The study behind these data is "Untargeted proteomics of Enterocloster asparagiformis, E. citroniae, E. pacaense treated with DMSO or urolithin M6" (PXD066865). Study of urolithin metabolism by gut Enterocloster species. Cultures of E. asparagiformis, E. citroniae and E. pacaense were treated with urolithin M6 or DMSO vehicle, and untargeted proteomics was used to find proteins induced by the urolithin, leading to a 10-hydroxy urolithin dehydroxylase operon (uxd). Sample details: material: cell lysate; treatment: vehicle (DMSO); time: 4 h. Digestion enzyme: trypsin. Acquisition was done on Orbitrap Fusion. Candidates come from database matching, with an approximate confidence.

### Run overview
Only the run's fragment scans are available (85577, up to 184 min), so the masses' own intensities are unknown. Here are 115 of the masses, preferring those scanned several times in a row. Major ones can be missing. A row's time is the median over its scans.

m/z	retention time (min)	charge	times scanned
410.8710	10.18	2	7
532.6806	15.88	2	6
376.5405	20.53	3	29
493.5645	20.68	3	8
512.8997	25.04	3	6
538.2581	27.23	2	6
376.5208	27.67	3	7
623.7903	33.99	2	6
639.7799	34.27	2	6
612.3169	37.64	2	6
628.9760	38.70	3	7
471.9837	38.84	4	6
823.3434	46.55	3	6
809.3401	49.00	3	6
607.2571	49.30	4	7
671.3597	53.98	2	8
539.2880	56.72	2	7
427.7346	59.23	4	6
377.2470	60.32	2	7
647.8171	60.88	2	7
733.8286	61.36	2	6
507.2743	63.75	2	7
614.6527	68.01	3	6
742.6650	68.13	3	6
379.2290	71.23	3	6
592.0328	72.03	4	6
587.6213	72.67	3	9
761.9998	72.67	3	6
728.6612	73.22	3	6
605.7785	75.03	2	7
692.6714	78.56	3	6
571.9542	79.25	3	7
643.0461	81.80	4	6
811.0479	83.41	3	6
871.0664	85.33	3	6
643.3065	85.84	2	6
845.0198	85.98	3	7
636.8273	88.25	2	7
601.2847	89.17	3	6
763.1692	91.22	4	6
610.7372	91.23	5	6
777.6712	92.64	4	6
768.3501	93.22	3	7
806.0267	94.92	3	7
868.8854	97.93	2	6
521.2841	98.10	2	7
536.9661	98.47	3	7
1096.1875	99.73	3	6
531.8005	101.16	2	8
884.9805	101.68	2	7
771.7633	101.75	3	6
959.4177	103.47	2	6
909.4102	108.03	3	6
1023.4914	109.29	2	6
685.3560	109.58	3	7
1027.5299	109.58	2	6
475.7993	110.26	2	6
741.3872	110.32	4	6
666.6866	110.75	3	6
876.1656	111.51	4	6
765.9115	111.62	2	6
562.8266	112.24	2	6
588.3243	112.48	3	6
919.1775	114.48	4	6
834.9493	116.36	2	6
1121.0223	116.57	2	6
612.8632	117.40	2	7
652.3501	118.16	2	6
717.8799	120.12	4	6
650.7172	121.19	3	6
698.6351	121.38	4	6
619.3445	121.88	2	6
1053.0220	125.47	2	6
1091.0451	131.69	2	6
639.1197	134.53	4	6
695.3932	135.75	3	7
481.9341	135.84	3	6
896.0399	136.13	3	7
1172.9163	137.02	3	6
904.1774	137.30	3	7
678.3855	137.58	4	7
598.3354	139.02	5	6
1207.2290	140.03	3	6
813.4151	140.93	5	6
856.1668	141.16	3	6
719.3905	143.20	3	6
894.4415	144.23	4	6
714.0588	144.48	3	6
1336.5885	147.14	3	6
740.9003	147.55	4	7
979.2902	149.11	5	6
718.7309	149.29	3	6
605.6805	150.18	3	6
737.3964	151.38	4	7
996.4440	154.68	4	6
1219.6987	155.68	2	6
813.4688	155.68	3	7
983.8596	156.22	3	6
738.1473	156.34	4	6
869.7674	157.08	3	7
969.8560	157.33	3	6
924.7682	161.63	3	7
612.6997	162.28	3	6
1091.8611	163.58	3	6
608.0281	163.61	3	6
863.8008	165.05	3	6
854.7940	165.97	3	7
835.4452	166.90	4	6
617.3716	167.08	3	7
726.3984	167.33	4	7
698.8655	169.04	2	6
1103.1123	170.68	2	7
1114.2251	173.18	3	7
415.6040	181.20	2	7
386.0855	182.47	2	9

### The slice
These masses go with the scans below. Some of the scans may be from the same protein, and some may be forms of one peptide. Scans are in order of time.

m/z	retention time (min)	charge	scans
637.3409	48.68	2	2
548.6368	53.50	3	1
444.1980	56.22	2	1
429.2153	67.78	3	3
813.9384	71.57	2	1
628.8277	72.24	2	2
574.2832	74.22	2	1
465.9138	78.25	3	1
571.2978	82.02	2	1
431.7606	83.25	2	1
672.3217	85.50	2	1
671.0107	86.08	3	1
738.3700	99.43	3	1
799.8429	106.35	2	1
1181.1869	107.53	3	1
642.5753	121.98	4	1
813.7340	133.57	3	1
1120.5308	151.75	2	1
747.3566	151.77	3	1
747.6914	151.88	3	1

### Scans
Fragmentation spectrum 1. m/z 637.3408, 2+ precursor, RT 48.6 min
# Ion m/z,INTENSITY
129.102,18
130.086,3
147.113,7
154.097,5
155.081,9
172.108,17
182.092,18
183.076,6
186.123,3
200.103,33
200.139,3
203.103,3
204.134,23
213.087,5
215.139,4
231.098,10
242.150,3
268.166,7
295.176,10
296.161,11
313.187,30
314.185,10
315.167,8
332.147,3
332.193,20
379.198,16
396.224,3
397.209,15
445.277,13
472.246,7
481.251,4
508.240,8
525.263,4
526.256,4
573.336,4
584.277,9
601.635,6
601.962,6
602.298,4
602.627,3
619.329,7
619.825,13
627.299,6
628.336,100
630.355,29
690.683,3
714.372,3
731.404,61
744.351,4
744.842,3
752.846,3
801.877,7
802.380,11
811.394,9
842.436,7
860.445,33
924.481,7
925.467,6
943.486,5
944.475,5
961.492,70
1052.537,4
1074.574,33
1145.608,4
Putative peptide: QAITETGQIQGK, near certain, 99%
Fragment annotation: 628.336 -> parent-18(2+); 961.492 -> y9; 731.404 -> y7; 200.103 -> b2; 1074.574 -> y10; 860.445 -> y8; 313.187 -> b3; 630.355 -> y6; 204.134 -> y2; 332.193 -> y3; 129.102 -> y1-18; 182.092 -> b2-18; 172.108 -> a2; 397.209 -> b4-17; 445.277 -> y4; 296.161 -> b3-17; 295.176 -> b3-18; 314.185 -> y3-18; 231.098 -> int(TE); 811.394 -> b8-18; 315.167 -> y3-17; 842.436 -> y8-18; 924.481 -> b9-18; 472.246 -> y9-18(2+); 147.113 -> y1; 925.467 -> b9-17; 627.299 -> b6-17; 183.076 -> b2-17; 943.486 -> y9-18; 213.087 -> int(TE-18); 944.475 -> y9-17; 215.139 -> int(IT); 1145.608 -> y11; 525.263 -> b5-18; 1052.537 -> b10-18; 573.336 -> y5; 481.251 -> y9(2+); 526.256 -> b5-17; 396.224 -> b4-18; 203.103 -> int(TE-28); 130.086 -> y1-17; 332.147 -> int(TET); 714.372 -> y7-17; 186.123 -> y2-18; 242.150 -> int(QI)

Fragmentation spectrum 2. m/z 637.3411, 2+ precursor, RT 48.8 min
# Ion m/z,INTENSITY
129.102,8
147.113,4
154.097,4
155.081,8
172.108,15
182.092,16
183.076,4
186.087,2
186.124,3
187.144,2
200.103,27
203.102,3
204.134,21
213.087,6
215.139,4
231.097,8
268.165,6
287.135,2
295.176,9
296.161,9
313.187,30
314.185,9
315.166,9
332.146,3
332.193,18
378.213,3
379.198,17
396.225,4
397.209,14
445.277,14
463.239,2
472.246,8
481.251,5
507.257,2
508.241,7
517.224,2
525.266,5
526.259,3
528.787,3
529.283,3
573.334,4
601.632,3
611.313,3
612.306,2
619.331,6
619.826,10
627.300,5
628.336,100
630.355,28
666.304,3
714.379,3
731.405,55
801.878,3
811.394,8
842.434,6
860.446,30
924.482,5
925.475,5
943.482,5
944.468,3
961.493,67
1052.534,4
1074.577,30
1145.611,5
Same precursor as scan 1 and at about the same time. Recurring here: that scan's y5, y6, y7, y8, y9, y9(2+), y10 and y11.
Putative peptide: QAITETGQIQGK, near certain, 99%
Fragment annotation: 628.336 -> parent-18(2+); 961.493 -> y9; 731.405 -> y7; 313.187 -> b3; 860.446 -> y8; 1074.577 -> y10; 630.355 -> y6; 200.103 -> b2; 204.134 -> y2; 332.193 -> y3; 182.092 -> b2-18; 172.108 -> a2; 445.277 -> y4; 397.209 -> b4-17; 314.185 -> y3-18; 296.161 -> b3-17; 295.176 -> b3-18; 315.166 -> y3-17; 231.097 -> int(TE); 472.246 -> y9-18(2+); 129.102 -> y1-18; 811.394 -> b8-18; 842.434 -> y8-18; 213.087 -> int(TE-18); 943.482 -> y9-18; 481.251 -> y9(2+); 525.266 -> b5-18; 924.482 -> b9-18; 627.300 -> b6-17; 1145.611 -> y11; 183.076 -> b2-17; 396.225 -> b4-18; 1052.534 -> b10-18; 215.139 -> int(IT); 147.113 -> y1; 573.334 -> y5; 332.146 -> int(TET); 944.468 -> y9-17; 203.102 -> int(TE-28); 186.124 -> y2-18; 529.283 -> y10-17(2+); 714.379 -> y7-17; 528.787 -> y10-18(2+); 186.087 -> int(GQ); 287.135 -> int(TGQ); 187.144 -> int(IT-28)

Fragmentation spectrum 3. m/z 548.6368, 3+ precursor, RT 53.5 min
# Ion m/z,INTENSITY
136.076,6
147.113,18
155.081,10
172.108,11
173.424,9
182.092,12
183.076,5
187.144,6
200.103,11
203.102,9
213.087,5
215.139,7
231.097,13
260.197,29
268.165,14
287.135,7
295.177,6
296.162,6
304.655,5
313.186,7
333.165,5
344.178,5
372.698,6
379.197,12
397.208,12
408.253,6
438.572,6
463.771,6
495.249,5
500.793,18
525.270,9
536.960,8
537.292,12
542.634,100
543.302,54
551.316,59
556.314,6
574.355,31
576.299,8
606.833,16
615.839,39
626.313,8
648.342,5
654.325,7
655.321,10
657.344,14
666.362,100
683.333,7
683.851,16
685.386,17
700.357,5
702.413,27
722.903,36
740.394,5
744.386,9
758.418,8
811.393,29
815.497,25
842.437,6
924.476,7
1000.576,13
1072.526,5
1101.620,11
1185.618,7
Against scan 2, the neutral mass is about 370.22 Da heavier. Recurring here: that scan's b2, b3 and y1. Moved by the same mass: scan 2's y2 to 574.355 (y5 here), y3 to 702.413 (y6 here), y4 to 815.497 (y7 here), y6 to 1000.576 (y9 here), y7 to 1101.620 (y10 here).
Putative peptide: QAITETGQIQGKEIK, near certain, 99%
Fragment annotation: 666.362 -> y12(2+); 542.634 -> parent-18(3+); 551.316 -> y10(2+); 615.839 -> y11(2+); 722.903 -> y13(2+); 574.355 -> y5; 811.393 -> b8-18; 260.197 -> y2; 702.413 -> y6; 815.497 -> y7; 147.113 -> y1; 500.793 -> y9(2+); 685.386 -> y6-17; 683.851 -> b13-18(2+); 606.833 -> y11-18(2+); 1000.576 -> y9; 231.097 -> int(TE); 397.208 -> b4-17; 182.092 -> b2-18; 200.103 -> b2; 172.108 -> a2; 1101.620 -> y10; 203.102 -> int(TE-28); 525.270 -> b5-18; 758.418 -> y14(2+); 626.313 -> b6-18; 215.139 -> int(IT); 683.333 -> b7-18; 313.186 -> b3; 287.135 -> int(TGQ); 924.476 -> b9-18; 187.144 -> int(IT-28); 296.162 -> b3-17; 295.177 -> b3-18; 463.771 -> y8-17(2+); 408.253 -> y7(2+); 183.076 -> b2-17; 740.394 -> b14-18(2+); 213.087 -> int(TE-18)

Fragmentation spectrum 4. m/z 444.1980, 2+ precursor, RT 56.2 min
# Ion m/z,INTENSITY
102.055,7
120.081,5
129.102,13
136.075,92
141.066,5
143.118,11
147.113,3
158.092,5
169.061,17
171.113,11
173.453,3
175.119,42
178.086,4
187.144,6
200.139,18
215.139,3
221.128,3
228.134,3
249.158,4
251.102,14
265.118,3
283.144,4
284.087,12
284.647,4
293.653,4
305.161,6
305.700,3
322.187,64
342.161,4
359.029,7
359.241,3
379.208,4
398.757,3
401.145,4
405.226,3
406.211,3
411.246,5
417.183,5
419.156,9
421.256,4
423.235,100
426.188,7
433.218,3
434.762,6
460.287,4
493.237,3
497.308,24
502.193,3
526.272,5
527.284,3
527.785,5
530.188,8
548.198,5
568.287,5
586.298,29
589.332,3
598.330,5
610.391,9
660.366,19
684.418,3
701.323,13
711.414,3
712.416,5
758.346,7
Putative peptide: EGDYTFR, near certain, 99%
Fragment annotation: 423.235 -> y3; 136.075 -> immonium Y; 322.187 -> y2; 175.119 -> y1; 586.298 -> y4; 169.061 -> b2-18; 701.323 -> y5; 284.087 -> b3-18; 758.346 -> y6; 102.055 -> a1; 305.161 -> y2-17; 568.287 -> y4-18; 548.198 -> b5-18; 120.081 -> immonium F; 158.092 -> y1-17; 293.653 -> y4(2+); 342.161 -> y5-18(2+); 284.647 -> y4-18(2+); 405.226 -> y3-18; 265.118 -> int(YT); 406.211 -> y3-17

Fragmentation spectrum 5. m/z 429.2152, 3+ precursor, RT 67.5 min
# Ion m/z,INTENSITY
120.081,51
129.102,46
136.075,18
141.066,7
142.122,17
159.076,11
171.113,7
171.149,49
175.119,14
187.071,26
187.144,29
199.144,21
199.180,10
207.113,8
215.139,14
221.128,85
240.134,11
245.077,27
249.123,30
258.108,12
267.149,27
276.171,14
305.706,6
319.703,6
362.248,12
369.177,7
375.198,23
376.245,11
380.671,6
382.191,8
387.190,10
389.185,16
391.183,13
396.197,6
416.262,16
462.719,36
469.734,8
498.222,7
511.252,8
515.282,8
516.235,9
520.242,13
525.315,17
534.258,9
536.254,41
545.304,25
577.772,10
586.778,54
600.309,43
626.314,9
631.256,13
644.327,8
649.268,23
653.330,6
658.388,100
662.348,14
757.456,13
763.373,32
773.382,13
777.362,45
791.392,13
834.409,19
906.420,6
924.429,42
Putative peptide: ITFFKEEKED, near certain, 99%
Fragment annotation: 586.778 -> y9(2+); 120.081 -> immonium F; 777.362 -> y6; 924.429 -> y7; 536.254 -> y8(2+); 462.719 -> y7(2+); 187.144 -> a2; 245.077 -> y2-18; 375.198 -> b6-17(2+); 649.268 -> y5; 389.185 -> y6(2+); 215.139 -> b2; 391.183 -> y3; 631.256 -> y5-18; 387.190 -> int(KEE); 577.772 -> y9-18(2+); 534.258 -> int(FKEE); 515.282 -> int(KEEK); 369.177 -> int(KEE-18); 906.420 -> y7-18; 380.671 -> y6-17(2+)

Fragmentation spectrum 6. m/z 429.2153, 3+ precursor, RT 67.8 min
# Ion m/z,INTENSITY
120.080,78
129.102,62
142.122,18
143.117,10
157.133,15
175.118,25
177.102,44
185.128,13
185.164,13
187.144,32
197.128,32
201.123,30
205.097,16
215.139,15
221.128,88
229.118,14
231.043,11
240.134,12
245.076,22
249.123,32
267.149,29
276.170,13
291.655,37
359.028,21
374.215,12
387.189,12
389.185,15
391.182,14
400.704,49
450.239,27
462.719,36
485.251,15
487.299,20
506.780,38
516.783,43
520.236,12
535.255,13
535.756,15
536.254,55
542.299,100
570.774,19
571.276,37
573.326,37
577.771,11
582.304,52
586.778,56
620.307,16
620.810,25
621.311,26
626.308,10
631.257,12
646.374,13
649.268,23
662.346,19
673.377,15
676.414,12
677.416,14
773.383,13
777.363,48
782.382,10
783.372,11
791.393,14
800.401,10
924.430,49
The same precursor as scan 5 and at about the same time. Shared peaks include that scan's y3, y5, y6, y6(2+), y7, y7(2+), y8(2+) and y9(2+).
Putative peptide: ITFFKEEKED, near certain, 99%
Fragment annotation: 120.080 -> immonium F; 586.778 -> y9(2+); 536.254 -> y8(2+); 924.430 -> y7; 777.363 -> y6; 462.719 -> y7(2+); 197.128 -> b2-18; 187.144 -> a2; 649.268 -> y5; 245.076 -> y2-18; 389.185 -> y6(2+); 215.139 -> b2; 391.182 -> y3; 631.257 -> y5-18; 387.189 -> int(KEE); 577.771 -> y9-18(2+)

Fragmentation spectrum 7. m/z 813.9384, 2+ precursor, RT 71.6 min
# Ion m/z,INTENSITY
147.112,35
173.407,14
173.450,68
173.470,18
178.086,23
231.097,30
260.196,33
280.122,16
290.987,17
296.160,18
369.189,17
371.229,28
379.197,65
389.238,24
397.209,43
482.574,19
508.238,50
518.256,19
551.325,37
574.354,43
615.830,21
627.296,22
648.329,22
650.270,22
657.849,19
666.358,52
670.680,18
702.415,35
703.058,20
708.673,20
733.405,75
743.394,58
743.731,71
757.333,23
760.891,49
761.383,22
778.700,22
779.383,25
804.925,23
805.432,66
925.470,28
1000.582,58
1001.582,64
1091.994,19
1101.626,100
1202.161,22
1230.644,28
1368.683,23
Against scan 3, this peptide measures about 17.03 Da lighter. Recurring here: scan 3's y2, y5, y6, y9, y10, y10(2+), y11(2+) and y12(2+). Shifted by that mass: scan 3's b3 to 296.160.
Putative peptide: [Gln->pyro-Glu]-QAITETGQIQGKEIK, near certain, 99%
Fragment annotation: 1101.626 -> y10; 805.432 -> parent-17(2+); 379.197 -> b4-18; 1001.582 -> y9+i; 1000.582 -> y9; 666.358 -> y12(2+); 508.238 -> b5-18; 397.209 -> b4; 574.354 -> y5; 551.325 -> y10(2+); 147.112 -> y1; 702.415 -> y6; 260.196 -> y2; 231.097 -> int(TE); 925.470 -> b9; 371.229 -> y3-18; 389.238 -> y3; 804.925 -> parent-18(2+); 627.296 -> b6; 615.830 -> y11(2+); 657.849 -> y12-17(2+); 296.160 -> b3

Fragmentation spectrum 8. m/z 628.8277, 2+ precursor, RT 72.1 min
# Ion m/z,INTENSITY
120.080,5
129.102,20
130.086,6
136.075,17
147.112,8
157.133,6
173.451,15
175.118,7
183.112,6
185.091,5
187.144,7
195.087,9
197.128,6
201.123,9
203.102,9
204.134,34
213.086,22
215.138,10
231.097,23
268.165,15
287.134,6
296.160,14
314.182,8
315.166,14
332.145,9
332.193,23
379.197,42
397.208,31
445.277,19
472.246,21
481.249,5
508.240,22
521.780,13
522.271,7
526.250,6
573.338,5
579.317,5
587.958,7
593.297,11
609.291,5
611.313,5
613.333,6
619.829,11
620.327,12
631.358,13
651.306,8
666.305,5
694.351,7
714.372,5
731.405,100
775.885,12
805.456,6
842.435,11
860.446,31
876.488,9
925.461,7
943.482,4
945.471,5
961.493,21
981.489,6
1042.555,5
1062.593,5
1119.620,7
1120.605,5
Relative to scan 1, this peptide measures about 17.03 Da lighter. Shared peaks include that scan's y2, y3, y4, y5, y7, y8, y9 and y9(2+). Moved by the same mass: that scan's b3 to 296.160.
Putative peptide: [Gln->pyro-Glu]-QAITETGQIQGK, near certain, 99%
Fragment annotation: 731.405 -> y7; 379.197 -> b4-18; 204.134 -> y2; 397.208 -> b4; 860.446 -> y8; 231.097 -> int(TE); 332.193 -> y3; 213.086 -> int(TE-18); 508.240 -> b5-18; 961.493 -> y9; 472.246 -> y9-18(2+); 129.102 -> y1-18; 445.277 -> y4; 268.165 -> a3; 315.166 -> y3-17; 296.160 -> b3; 842.435 -> y8-18; 215.138 -> int(IT); 332.145 -> int(TET); 203.102 -> int(TE-28); 147.112 -> y1; 314.182 -> y3-18; 925.461 -> b9; 187.144 -> int(IT-28); 526.250 -> b5; 613.333 -> y6-17; 197.128 -> int(IT-18); 287.134 -> int(TGQ); 130.086 -> y1-17; 609.291 -> b6-18; 666.305 -> b7-18; 573.338 -> y5; 481.249 -> y9(2+); 714.372 -> y7-17; 943.482 -> y9-18

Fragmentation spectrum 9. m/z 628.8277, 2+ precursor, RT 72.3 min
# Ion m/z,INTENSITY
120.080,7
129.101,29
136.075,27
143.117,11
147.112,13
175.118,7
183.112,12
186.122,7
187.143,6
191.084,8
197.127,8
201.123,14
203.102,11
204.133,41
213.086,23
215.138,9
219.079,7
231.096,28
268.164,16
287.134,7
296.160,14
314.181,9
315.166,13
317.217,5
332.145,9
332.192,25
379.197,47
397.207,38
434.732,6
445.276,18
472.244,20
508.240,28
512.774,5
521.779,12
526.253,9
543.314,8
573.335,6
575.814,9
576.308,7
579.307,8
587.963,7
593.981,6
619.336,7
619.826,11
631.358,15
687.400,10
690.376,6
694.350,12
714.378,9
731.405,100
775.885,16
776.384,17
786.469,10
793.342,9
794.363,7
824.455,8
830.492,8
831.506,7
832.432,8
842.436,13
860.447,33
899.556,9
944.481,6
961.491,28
Same precursor as scan 8 and at about the same time. Recurring here: scan 8's y1, y2, y3, y4, y5, y7, y8 and y9.
Putative peptide: [Gln->pyro-Glu]-QAITETGQIQGK, near certain, 99%
Fragment annotation: 731.405 -> y7; 379.197 -> b4-18; 204.133 -> y2; 397.207 -> b4; 860.447 -> y8; 129.101 -> y1-18; 961.491 -> y9; 231.096 -> int(TE); 508.240 -> b5-18; 332.192 -> y3; 213.086 -> int(TE-18); 472.244 -> y9-18(2+); 445.276 -> y4; 268.164 -> a3; 296.160 -> b3; 842.436 -> y8-18; 315.166 -> y3-17; 147.112 -> y1; 203.102 -> int(TE-28); 619.826 -> parent-18(2+); 314.181 -> y3-18; 332.145 -> int(TET); 215.138 -> int(IT); 526.253 -> b5; 714.378 -> y7-17; 197.127 -> int(IT-18); 186.122 -> y2-18; 287.134 -> int(TGQ); 794.363 -> b8-18; 187.143 -> int(IT-28); 573.335 -> y5

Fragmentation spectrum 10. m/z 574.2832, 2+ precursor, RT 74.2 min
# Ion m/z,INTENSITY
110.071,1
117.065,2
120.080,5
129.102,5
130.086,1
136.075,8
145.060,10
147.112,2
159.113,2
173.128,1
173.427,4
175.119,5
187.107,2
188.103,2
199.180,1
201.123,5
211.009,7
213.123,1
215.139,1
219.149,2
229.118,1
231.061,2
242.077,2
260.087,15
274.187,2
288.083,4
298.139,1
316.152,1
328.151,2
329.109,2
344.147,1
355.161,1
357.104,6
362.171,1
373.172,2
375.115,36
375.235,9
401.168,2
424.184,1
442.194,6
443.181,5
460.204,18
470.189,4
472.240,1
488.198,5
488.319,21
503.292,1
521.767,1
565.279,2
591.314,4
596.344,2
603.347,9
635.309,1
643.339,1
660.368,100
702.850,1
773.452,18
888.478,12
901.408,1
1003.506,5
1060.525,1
Putative peptide: SGDDIGDITVR, near certain, 99%
Fragment annotation: 660.368 -> y6; 375.115 -> b4; 488.319 -> y4; 460.204 -> a5; 773.452 -> y7; 260.087 -> b3; 888.478 -> y8; 145.060 -> b2; 603.347 -> y5; 375.235 -> y3; 357.104 -> b4-18; 488.198 -> b5; 201.123 -> int(TV); 175.119 -> y1; 1003.506 -> y9; 470.189 -> b5-18; 288.083 -> int(GDD); 117.065 -> a2; 231.061 -> int(DD); 274.187 -> y2; 565.279 -> parent-18(2+); 242.077 -> b3-18; 401.168 -> int(GDDI); 215.139 -> int(IT); 229.118 -> int(DI); 1060.525 -> y10; 643.339 -> y6-17; 521.767 -> y10-18(2+); 173.128 -> int(TV-28); 344.147 -> int(DDI)

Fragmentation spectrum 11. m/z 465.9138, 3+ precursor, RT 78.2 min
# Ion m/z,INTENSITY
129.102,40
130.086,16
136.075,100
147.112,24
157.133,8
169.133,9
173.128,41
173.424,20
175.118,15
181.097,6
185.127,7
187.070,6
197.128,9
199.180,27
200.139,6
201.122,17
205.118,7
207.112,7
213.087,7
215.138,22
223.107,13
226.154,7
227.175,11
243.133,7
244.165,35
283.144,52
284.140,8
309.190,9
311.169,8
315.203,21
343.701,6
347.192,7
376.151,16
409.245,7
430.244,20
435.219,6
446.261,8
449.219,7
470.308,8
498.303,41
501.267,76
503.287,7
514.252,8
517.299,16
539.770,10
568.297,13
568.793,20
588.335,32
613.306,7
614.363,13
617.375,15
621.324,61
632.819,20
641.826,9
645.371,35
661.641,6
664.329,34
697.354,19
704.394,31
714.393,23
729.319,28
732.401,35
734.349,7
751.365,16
Putative peptide: VRLEFSYGEAPK, near certain, 99%
Fragment annotation: 136.075 -> immonium Y; 501.267 -> y5; 498.303 -> b4; 129.102 -> y1-18; 244.165 -> y2; 732.401 -> b6; 645.371 -> b5; 664.329 -> y6; 147.112 -> y1; 714.393 -> b6-18; 315.203 -> y3; 751.365 -> y7; 130.086 -> y1-17; 617.375 -> a5; 470.308 -> a4; 226.154 -> y2-18

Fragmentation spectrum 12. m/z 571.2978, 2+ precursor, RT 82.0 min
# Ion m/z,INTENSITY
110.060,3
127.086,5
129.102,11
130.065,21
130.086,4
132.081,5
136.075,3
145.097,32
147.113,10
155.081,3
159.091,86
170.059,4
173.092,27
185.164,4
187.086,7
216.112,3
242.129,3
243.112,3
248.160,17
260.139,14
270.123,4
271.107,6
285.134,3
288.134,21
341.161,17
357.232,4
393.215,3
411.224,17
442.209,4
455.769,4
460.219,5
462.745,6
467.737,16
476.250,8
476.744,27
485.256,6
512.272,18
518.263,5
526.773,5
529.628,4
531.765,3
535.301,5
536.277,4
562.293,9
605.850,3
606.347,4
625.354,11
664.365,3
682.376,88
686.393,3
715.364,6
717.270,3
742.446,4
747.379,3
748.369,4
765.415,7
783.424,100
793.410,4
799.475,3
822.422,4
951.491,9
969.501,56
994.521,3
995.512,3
Putative peptide: ATWTGLTYTK, near certain, 99%
Fragment annotation: 783.424 -> y7; 682.376 -> y6; 159.091 -> immonium W; 969.501 -> y8; 145.097 -> a2; 173.092 -> b2; 476.744 -> y8-17(2+); 288.134 -> int(TW); 512.272 -> y4; 248.160 -> y2; 341.161 -> b3-18; 411.224 -> y3; 260.139 -> int(TW-28); 129.102 -> y1-18; 625.354 -> y5; 147.113 -> y1; 562.293 -> parent-18(2+); 951.491 -> y8-18; 476.250 -> y8-18(2+); 765.415 -> y7-18; 485.256 -> y8(2+); 526.773 -> y9-18(2+); 460.219 -> b4; 130.086 -> y1-17; 270.123 -> int(TW-18); 442.209 -> b4-18; 136.075 -> immonium Y; 393.215 -> y3-18; 155.081 -> b2-18; 664.365 -> y6-18

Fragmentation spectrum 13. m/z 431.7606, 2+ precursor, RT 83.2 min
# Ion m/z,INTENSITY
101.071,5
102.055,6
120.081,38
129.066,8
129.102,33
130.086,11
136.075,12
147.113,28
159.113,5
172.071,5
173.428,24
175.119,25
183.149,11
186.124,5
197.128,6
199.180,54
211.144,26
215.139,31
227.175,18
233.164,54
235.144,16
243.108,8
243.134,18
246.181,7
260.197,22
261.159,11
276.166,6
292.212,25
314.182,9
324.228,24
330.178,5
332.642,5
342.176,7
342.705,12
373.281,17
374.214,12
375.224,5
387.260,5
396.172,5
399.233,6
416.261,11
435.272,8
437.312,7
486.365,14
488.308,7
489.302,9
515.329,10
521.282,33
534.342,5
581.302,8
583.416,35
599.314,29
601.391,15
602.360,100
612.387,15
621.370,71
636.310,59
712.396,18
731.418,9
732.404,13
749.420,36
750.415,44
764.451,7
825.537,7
Putative peptide: IFSVLQR, very likely, 90%
Fragment annotation: 602.360 -> y5; 233.164 -> a2; 120.081 -> immonium F; 175.119 -> y1; 732.404 -> y6-17; 416.261 -> y3; 261.159 -> b2; 515.329 -> y4; 731.418 -> y6-18; 399.233 -> y3-17; 101.071 -> immonium Q; 330.178 -> b3-18
Likely co-fragmented peptide: AGNVKELPLIIK, 3+, precursor 432.27. Ions: 129.066 -> b2; 147.113 -> y1; 243.108 -> b3; 260.197 -> y2; 342.176 -> b4; 373.281 -> y3; 486.365 -> y4; 583.416 -> y5; 599.314 -> b6; 712.396 -> b7

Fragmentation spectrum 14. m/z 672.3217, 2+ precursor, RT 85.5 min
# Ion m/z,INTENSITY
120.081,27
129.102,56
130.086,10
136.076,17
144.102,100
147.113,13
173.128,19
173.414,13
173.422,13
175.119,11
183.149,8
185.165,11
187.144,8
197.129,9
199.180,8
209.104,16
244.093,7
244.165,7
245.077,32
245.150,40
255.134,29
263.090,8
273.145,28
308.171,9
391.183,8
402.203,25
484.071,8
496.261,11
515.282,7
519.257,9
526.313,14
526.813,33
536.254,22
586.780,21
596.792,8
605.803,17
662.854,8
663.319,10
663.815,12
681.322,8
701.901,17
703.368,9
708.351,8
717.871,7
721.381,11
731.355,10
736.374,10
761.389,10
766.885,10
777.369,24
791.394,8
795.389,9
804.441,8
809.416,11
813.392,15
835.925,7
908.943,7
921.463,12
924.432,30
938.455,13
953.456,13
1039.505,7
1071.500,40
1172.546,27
Putative peptide: no reliable match

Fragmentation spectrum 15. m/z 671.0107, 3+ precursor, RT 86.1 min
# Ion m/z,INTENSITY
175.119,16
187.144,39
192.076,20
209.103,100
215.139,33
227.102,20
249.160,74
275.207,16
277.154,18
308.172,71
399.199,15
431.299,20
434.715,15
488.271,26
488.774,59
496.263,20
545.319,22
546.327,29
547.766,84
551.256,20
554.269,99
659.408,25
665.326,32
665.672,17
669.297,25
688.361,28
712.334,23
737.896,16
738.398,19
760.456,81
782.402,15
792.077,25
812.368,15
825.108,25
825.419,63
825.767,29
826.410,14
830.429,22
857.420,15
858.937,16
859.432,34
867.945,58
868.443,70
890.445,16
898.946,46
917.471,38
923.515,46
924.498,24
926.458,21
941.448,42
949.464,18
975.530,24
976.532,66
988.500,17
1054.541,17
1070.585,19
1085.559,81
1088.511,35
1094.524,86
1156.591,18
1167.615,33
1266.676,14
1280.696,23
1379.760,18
Putative peptide: LTFSYDKAPASGDNIGNIK, very likely, 90%
Fragment annotation: 1085.559 -> y11; 825.419 -> y16(2+); 898.946 -> y17(2+); 187.144 -> a2; 917.471 -> y9; 215.139 -> b2; 665.326 -> parent-17(3+); 830.429 -> y8; 926.458 -> b8; 1156.591 -> y12; 949.464 -> y18(2+); 988.500 -> y10; 890.445 -> y17-17(2+); 399.199 -> int(NIGN); 1266.676 -> y13-18

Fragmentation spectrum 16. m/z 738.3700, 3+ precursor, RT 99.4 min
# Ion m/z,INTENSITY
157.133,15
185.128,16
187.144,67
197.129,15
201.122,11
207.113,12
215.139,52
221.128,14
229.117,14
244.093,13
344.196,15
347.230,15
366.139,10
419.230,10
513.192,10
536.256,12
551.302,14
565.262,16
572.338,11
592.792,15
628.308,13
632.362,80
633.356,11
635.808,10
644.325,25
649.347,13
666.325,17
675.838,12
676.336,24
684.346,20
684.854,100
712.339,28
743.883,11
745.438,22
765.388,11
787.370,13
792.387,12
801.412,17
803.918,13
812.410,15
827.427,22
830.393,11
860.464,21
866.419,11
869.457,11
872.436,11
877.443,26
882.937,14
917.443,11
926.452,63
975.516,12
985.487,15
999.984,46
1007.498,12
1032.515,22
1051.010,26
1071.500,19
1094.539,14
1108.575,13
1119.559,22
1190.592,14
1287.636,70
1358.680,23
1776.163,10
Putative peptide: LTFSYDKAPASGDDIGDITVK, near certain, 99%
Fragment annotation: 632.362 -> y6; 1287.636 -> y13; 187.144 -> a2; 926.452 -> b8; 215.139 -> b2; 999.984 -> y19(2+); 644.325 -> y13(2+); 1358.680 -> y14; 1032.515 -> y10; 745.438 -> y7; 1119.559 -> y11; 860.464 -> y8; 801.412 -> y16(2+); 347.230 -> y3; 344.196 -> b3-18; 197.129 -> b2-18; 882.937 -> y17(2+); 1094.539 -> b10; 1190.592 -> y12; 229.117 -> int(DI); 975.516 -> y9; 792.387 -> y16-18(2+); 743.883 -> y15(2+); 917.443 -> y18-18(2+); 201.122 -> int(TV); 635.808 -> y13-17(2+)

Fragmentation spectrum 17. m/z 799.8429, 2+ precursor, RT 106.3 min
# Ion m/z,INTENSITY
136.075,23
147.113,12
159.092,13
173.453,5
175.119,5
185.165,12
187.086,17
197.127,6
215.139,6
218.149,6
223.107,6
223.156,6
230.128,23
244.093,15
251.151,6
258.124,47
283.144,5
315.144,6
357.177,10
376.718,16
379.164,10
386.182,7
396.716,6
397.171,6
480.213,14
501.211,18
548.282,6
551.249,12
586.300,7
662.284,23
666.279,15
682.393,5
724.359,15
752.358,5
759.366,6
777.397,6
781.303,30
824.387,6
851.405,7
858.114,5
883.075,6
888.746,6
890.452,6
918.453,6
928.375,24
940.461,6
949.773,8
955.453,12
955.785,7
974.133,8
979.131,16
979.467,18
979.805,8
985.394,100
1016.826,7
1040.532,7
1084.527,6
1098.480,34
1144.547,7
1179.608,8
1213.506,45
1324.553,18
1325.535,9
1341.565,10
Putative peptide: AWQDLGFDDATC[+58.0055]AK, very likely, 90%
Fragment annotation: 985.394 -> y9; 258.124 -> b2; 1213.506 -> y11; 1098.480 -> y10; 781.303 -> y7; 928.375 -> y8; 662.284 -> y12-18(2+); 230.128 -> a2; 1324.553 -> y12-17; 501.211 -> b4; 244.093 -> int(QD); 666.279 -> y6; 480.213 -> y4; 159.092 -> immonium W; 147.113 -> y1; 551.249 -> y5; 357.177 -> int(QDL); 1341.565 -> y12; 379.164 -> y3; 386.182 -> b3; 315.144 -> int(WQ); 218.149 -> y2

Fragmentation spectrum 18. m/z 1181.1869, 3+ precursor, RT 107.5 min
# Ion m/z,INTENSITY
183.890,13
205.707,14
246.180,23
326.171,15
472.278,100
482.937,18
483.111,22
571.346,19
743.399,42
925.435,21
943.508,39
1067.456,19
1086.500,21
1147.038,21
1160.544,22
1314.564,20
Putative peptide: AKDSEYYVESAEYTNSDN[Deamidated]QDTWTVGDVPEVK with an M+1 precursor, long shot, 25% or AKDSEYYVESAEYTN[Deamidated]SDNQDTWTVGDVPEVK with an M+1 precursor, long shot, 25% or AKDSEYYVESAEYTNSDNQ[Deamidated]DTWTVGDVPEVK with an M+1 precursor, long shot, 5%
Fragment annotation (first sequence): 472.278 -> y4; 743.399 -> y7; 943.508 -> y9; 246.180 -> y2; 571.346 -> y5; 1067.456 -> b9-18; 326.171 -> int(VPE)

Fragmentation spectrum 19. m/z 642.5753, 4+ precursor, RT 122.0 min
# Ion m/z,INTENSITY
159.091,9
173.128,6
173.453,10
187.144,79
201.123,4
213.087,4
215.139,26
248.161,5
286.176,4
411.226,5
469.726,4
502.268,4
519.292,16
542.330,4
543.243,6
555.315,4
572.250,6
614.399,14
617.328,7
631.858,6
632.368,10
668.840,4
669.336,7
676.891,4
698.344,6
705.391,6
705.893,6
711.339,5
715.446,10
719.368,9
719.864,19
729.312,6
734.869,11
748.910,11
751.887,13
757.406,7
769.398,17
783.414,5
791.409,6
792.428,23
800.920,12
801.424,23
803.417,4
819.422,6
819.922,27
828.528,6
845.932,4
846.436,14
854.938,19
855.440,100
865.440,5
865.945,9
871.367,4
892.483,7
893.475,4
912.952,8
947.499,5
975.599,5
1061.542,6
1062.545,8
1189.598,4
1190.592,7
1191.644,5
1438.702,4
Putative peptide: AKC[+58.0055]PNPDSISSFADTFLTPTLRK, very likely, 90%
Fragment annotation: 792.428 -> y14(2+); 614.399 -> y5; 748.910 -> y13(2+); 715.446 -> y6; 892.483 -> y16(2+); 828.528 -> y7; 705.893 -> y12(2+)+i; 705.391 -> y12(2+); 572.250 -> b5; 631.858 -> y11(2+); 975.599 -> y8; 783.414 -> y14-18(2+); 871.367 -> b8
Likely co-fragmented peptide: TLATVTFQNFFNKYTK, 3+, precursor 641.67. Ions: 215.139 -> b2; 248.161 -> y2; 286.176 -> b3; 411.226 -> y3; 947.499 -> y7; 1061.542 -> y8; 1189.598 -> y9

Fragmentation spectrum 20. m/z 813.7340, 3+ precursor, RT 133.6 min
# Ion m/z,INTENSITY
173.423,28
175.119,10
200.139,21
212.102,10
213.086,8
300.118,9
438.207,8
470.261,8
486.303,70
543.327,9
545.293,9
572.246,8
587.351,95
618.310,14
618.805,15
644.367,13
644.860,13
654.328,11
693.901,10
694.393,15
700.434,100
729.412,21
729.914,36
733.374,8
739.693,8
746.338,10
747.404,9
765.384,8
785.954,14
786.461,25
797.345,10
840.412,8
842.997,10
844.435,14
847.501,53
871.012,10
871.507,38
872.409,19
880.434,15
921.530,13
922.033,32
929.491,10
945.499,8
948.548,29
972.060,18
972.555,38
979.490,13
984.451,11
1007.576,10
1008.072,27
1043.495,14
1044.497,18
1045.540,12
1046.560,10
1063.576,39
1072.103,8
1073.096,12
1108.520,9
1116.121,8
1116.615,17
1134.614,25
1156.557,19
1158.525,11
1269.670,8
Against scan 19, the neutral mass is about 128.09 Da lighter. Shared peaks include scan 19's b5. Shifted by that mass: that scan's y5 to 486.303 (y4 here), y6 to 587.351 (y5 here), y7 to 700.434 (y6 here), y8 to 847.501 (y7 here).
Putative peptide: AKC[+58.0055]PNPDSISSFADTFLTPTLR, very likely, 90%
Fragment annotation: 700.434 -> y6; 587.351 -> y5; 486.303 -> y4; 847.501 -> y7; 1063.576 -> y9; 948.548 -> y8; 1134.614 -> y10; 200.139 -> b2; 1116.615 -> y10-18; 984.451 -> b9; 1046.560 -> y9-17; 175.119 -> y1; 212.102 -> int(PN); 300.118 -> int(PDS); 213.086 -> int(PD); 572.246 -> b5

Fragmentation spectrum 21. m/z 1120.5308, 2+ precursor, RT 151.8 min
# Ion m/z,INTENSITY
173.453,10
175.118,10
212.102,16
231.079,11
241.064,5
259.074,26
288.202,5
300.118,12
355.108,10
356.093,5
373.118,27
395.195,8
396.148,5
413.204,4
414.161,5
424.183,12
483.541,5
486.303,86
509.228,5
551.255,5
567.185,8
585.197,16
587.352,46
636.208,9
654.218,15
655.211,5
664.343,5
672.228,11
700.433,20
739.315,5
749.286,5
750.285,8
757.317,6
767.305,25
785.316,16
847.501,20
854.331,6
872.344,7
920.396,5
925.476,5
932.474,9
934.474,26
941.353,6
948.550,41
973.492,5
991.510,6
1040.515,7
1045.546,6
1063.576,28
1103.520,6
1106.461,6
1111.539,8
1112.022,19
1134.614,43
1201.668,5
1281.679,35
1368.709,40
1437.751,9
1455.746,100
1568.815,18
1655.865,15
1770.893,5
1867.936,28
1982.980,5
Against scan 20, the neutral mass is about 199.13 Da lighter. Shared peaks include that scan's y1, y4, y5, y6, y7, y8, y9 and y10. Shifted by that mass: scan 20's b5 to 373.118 (b3 here), b9 to 785.316 (b7 here).
Putative peptide: C[+58.0055]PNPDSISSFADTFLTPTLR, very likely, 90%
Fragment annotation: 1455.746 -> y13; 486.303 -> y4; 587.352 -> y5; 1134.614 -> y10; 948.550 -> y8; 1368.709 -> y12; 1281.679 -> y11; 1063.576 -> y9; 1867.936 -> y17; 373.118 -> b3; 934.474 -> y17(2+); 259.074 -> b2; 767.305 -> b7-18; 700.433 -> y6; 847.501 -> y7; 1112.022 -> parent-17(2+); 1568.815 -> y14; 785.316 -> b7; 585.197 -> b5; 212.102 -> int(PN); 654.218 -> b6-18; 1655.865 -> y15; 300.118 -> int(PDS); 424.183 -> int(PNPD); 231.079 -> a2; 672.228 -> b6; 355.108 -> b3-18; 175.118 -> y1; 1437.751 -> y13-18; 567.185 -> b5-18; 872.344 -> b8; 941.353 -> b9-18; 757.317 -> a7; 854.331 -> b8-18; 925.476 -> y17-18(2+); 241.064 -> b2-18; 1770.893 -> y16; 414.161 -> int(NPDS); 288.202 -> y2; 356.093 -> b3-17; 413.204 -> int(PDSI)

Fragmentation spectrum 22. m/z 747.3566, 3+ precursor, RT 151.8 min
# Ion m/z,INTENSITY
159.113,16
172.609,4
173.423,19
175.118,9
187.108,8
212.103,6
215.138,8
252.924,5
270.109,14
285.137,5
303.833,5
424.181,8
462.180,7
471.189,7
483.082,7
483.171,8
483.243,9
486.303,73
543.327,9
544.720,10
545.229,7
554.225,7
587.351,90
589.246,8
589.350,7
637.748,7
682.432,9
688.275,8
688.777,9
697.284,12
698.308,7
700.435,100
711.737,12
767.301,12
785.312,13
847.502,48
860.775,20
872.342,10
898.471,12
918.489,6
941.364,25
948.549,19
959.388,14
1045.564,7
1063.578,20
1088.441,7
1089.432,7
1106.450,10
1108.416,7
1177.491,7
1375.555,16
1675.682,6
The same neutral mass as scan 21, in a different charge state and at about the same time. The peaks in common include that scan's b8, y1, y4, y5, y6, y7, y8 and y9.
Putative peptide: C[+58.0055]PNPDSISSFADTFLTPTLR, very likely, 90%
Fragment annotation: 700.435 -> y6; 587.351 -> y5; 486.303 -> y4; 847.502 -> y7; 941.364 -> b9-18; 1063.578 -> y9; 948.549 -> y8; 1375.555 -> b13-18; 959.388 -> b9; 785.312 -> b7; 767.301 -> b7-18; 872.342 -> b8; 1106.450 -> b10; 175.118 -> y1; 682.432 -> y6-18; 215.138 -> int(LT); 424.181 -> int(PNPD); 1177.491 -> b11; 1045.564 -> y9-18; 1088.441 -> b10-18; 212.103 -> int(PN)

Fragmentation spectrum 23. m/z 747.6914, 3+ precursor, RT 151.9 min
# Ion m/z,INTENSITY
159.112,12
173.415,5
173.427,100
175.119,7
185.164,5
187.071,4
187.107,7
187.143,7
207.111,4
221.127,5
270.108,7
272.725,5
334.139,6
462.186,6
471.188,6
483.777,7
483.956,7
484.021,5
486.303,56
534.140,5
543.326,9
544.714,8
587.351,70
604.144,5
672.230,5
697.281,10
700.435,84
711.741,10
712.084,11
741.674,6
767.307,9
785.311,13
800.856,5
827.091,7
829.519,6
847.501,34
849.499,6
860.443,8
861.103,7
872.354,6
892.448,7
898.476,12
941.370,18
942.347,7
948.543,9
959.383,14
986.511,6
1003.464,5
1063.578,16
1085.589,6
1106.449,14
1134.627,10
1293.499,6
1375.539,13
Putative peptide: C[+58.0055]PNPDSISSFADTFLTPTLR with an M+1 precursor, very likely, 90%
Fragment annotation: 700.435 -> y6; 587.351 -> y5; 486.303 -> y4; 847.501 -> y7; 941.370 -> b9-18; 1063.578 -> y9; 1106.449 -> b10; 959.383 -> b9; 1375.539 -> b13-18; 785.311 -> b7; 1134.627 -> y10; 948.543 -> y8; 767.307 -> b7-18; 942.347 -> b9-17; 175.119 -> y1; 334.139 -> int(FAD); 741.674 -> parent-17(3+); 872.354 -> b8; 672.230 -> b6; 187.071 -> int(AD)

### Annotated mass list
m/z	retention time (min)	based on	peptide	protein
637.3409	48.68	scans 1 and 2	QAITETGQIQGK	L-2-amino-thiazoline-4-carboxylic acid hydrolase (A0ABV1DA39)
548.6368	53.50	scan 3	QAITETGQIQGKEIK	L-2-amino-thiazoline-4-carboxylic acid hydrolase (A0ABV1DA39)
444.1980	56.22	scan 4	EGDYTFR	N-acetylmuramoyl-L-alanine amidase family protein (A0ABV1D5T1)
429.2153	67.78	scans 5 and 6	ITFFKEEKED	L-2-amino-thiazoline-4-carboxylic acid hydrolase (A0ABV1DA39)
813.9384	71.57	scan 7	[Gln->pyro-Glu]-QAITETGQIQGKEIK	L-2-amino-thiazoline-4-carboxylic acid hydrolase (A0ABV1DA39)
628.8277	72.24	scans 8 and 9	[Gln->pyro-Glu]-QAITETGQIQGK	L-2-amino-thiazoline-4-carboxylic acid hydrolase (A0ABV1DA39)
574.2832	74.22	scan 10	SGDDIGDITVR	N-acetylmuramoyl-L-alanine amidase family protein (A0ABV1D5T1)
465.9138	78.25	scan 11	VRLEFSYGEAPK	N-acetylmuramoyl-L-alanine amidase family protein (A0ABV1D5T1)
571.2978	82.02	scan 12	ATWTGLTYTK	L-2-amino-thiazoline-4-carboxylic acid hydrolase (A0ABV1DA39)
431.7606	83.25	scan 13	IFSVLQR	PTS EIIC type-1 domain-containing protein (C0D1K7)
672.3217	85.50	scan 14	no label	-
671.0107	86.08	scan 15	LTFSYDKAPASGDNIGNIK	a variant or close relative of N-acetylmuramoyl-L-alanine amidase family protein (A0ABV1D5T1)
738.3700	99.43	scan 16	LTFSYDKAPASGDDIGDITVK	a variant or close relative of N-acetylmuramoyl-L-alanine amidase family protein (A0ABV1D5T1)
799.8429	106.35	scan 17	AWQDLGFDDATC[+58.0055]AK	L-2-amino-thiazoline-4-carboxylic acid hydrolase (A0ABV1DA39)
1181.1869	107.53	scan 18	AKDSEYYVESAEYTNSDN[Deamidated]QDTWTVGDVPEVK with an M+1 precursor (only a guess)	N-acetylmuramoyl-L-alanine amidase family protein (A0ABV1D5T1), if the peptide is right
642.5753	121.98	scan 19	AKC[+58.0055]PNPDSISSFADTFLTPTLRK	L-2-amino-thiazoline-4-carboxylic acid hydrolase (A0ABV1DA39)
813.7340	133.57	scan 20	AKC[+58.0055]PNPDSISSFADTFLTPTLR	L-2-amino-thiazoline-4-carboxylic acid hydrolase (A0ABV1DA39)
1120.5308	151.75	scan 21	C[+58.0055]PNPDSISSFADTFLTPTLR	L-2-amino-thiazoline-4-carboxylic acid hydrolase (A0ABV1DA39)
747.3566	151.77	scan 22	C[+58.0055]PNPDSISSFADTFLTPTLR	L-2-amino-thiazoline-4-carboxylic acid hydrolase (A0ABV1DA39)
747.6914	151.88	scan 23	C[+58.0055]PNPDSISSFADTFLTPTLR with an M+1 precursor	L-2-amino-thiazoline-4-carboxylic acid hydrolase (A0ABV1DA39)

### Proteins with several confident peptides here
- Scans 1, 2, 3, 5, 6, 7, 8, 9, 12, 17, 19, 20, 21, 22 and 23: 8 peptides of L-2-amino-thiazoline-4-carboxylic acid hydrolase (WMQ36_16800, A0ABV1DA39, Enterocloster hominis). These scans cover residues 25-34, 50-87, 113-126 and 161-170 of its 170 residues.
- Scans 4, 10, 11, 15 and 16: 5 peptides of N-acetylmuramoyl-L-alanine amidase family protein (WMQ36_08965, A0ABV1D5T1, Enterocloster hominis) or of its close relatives. Scan 18 may belong here too.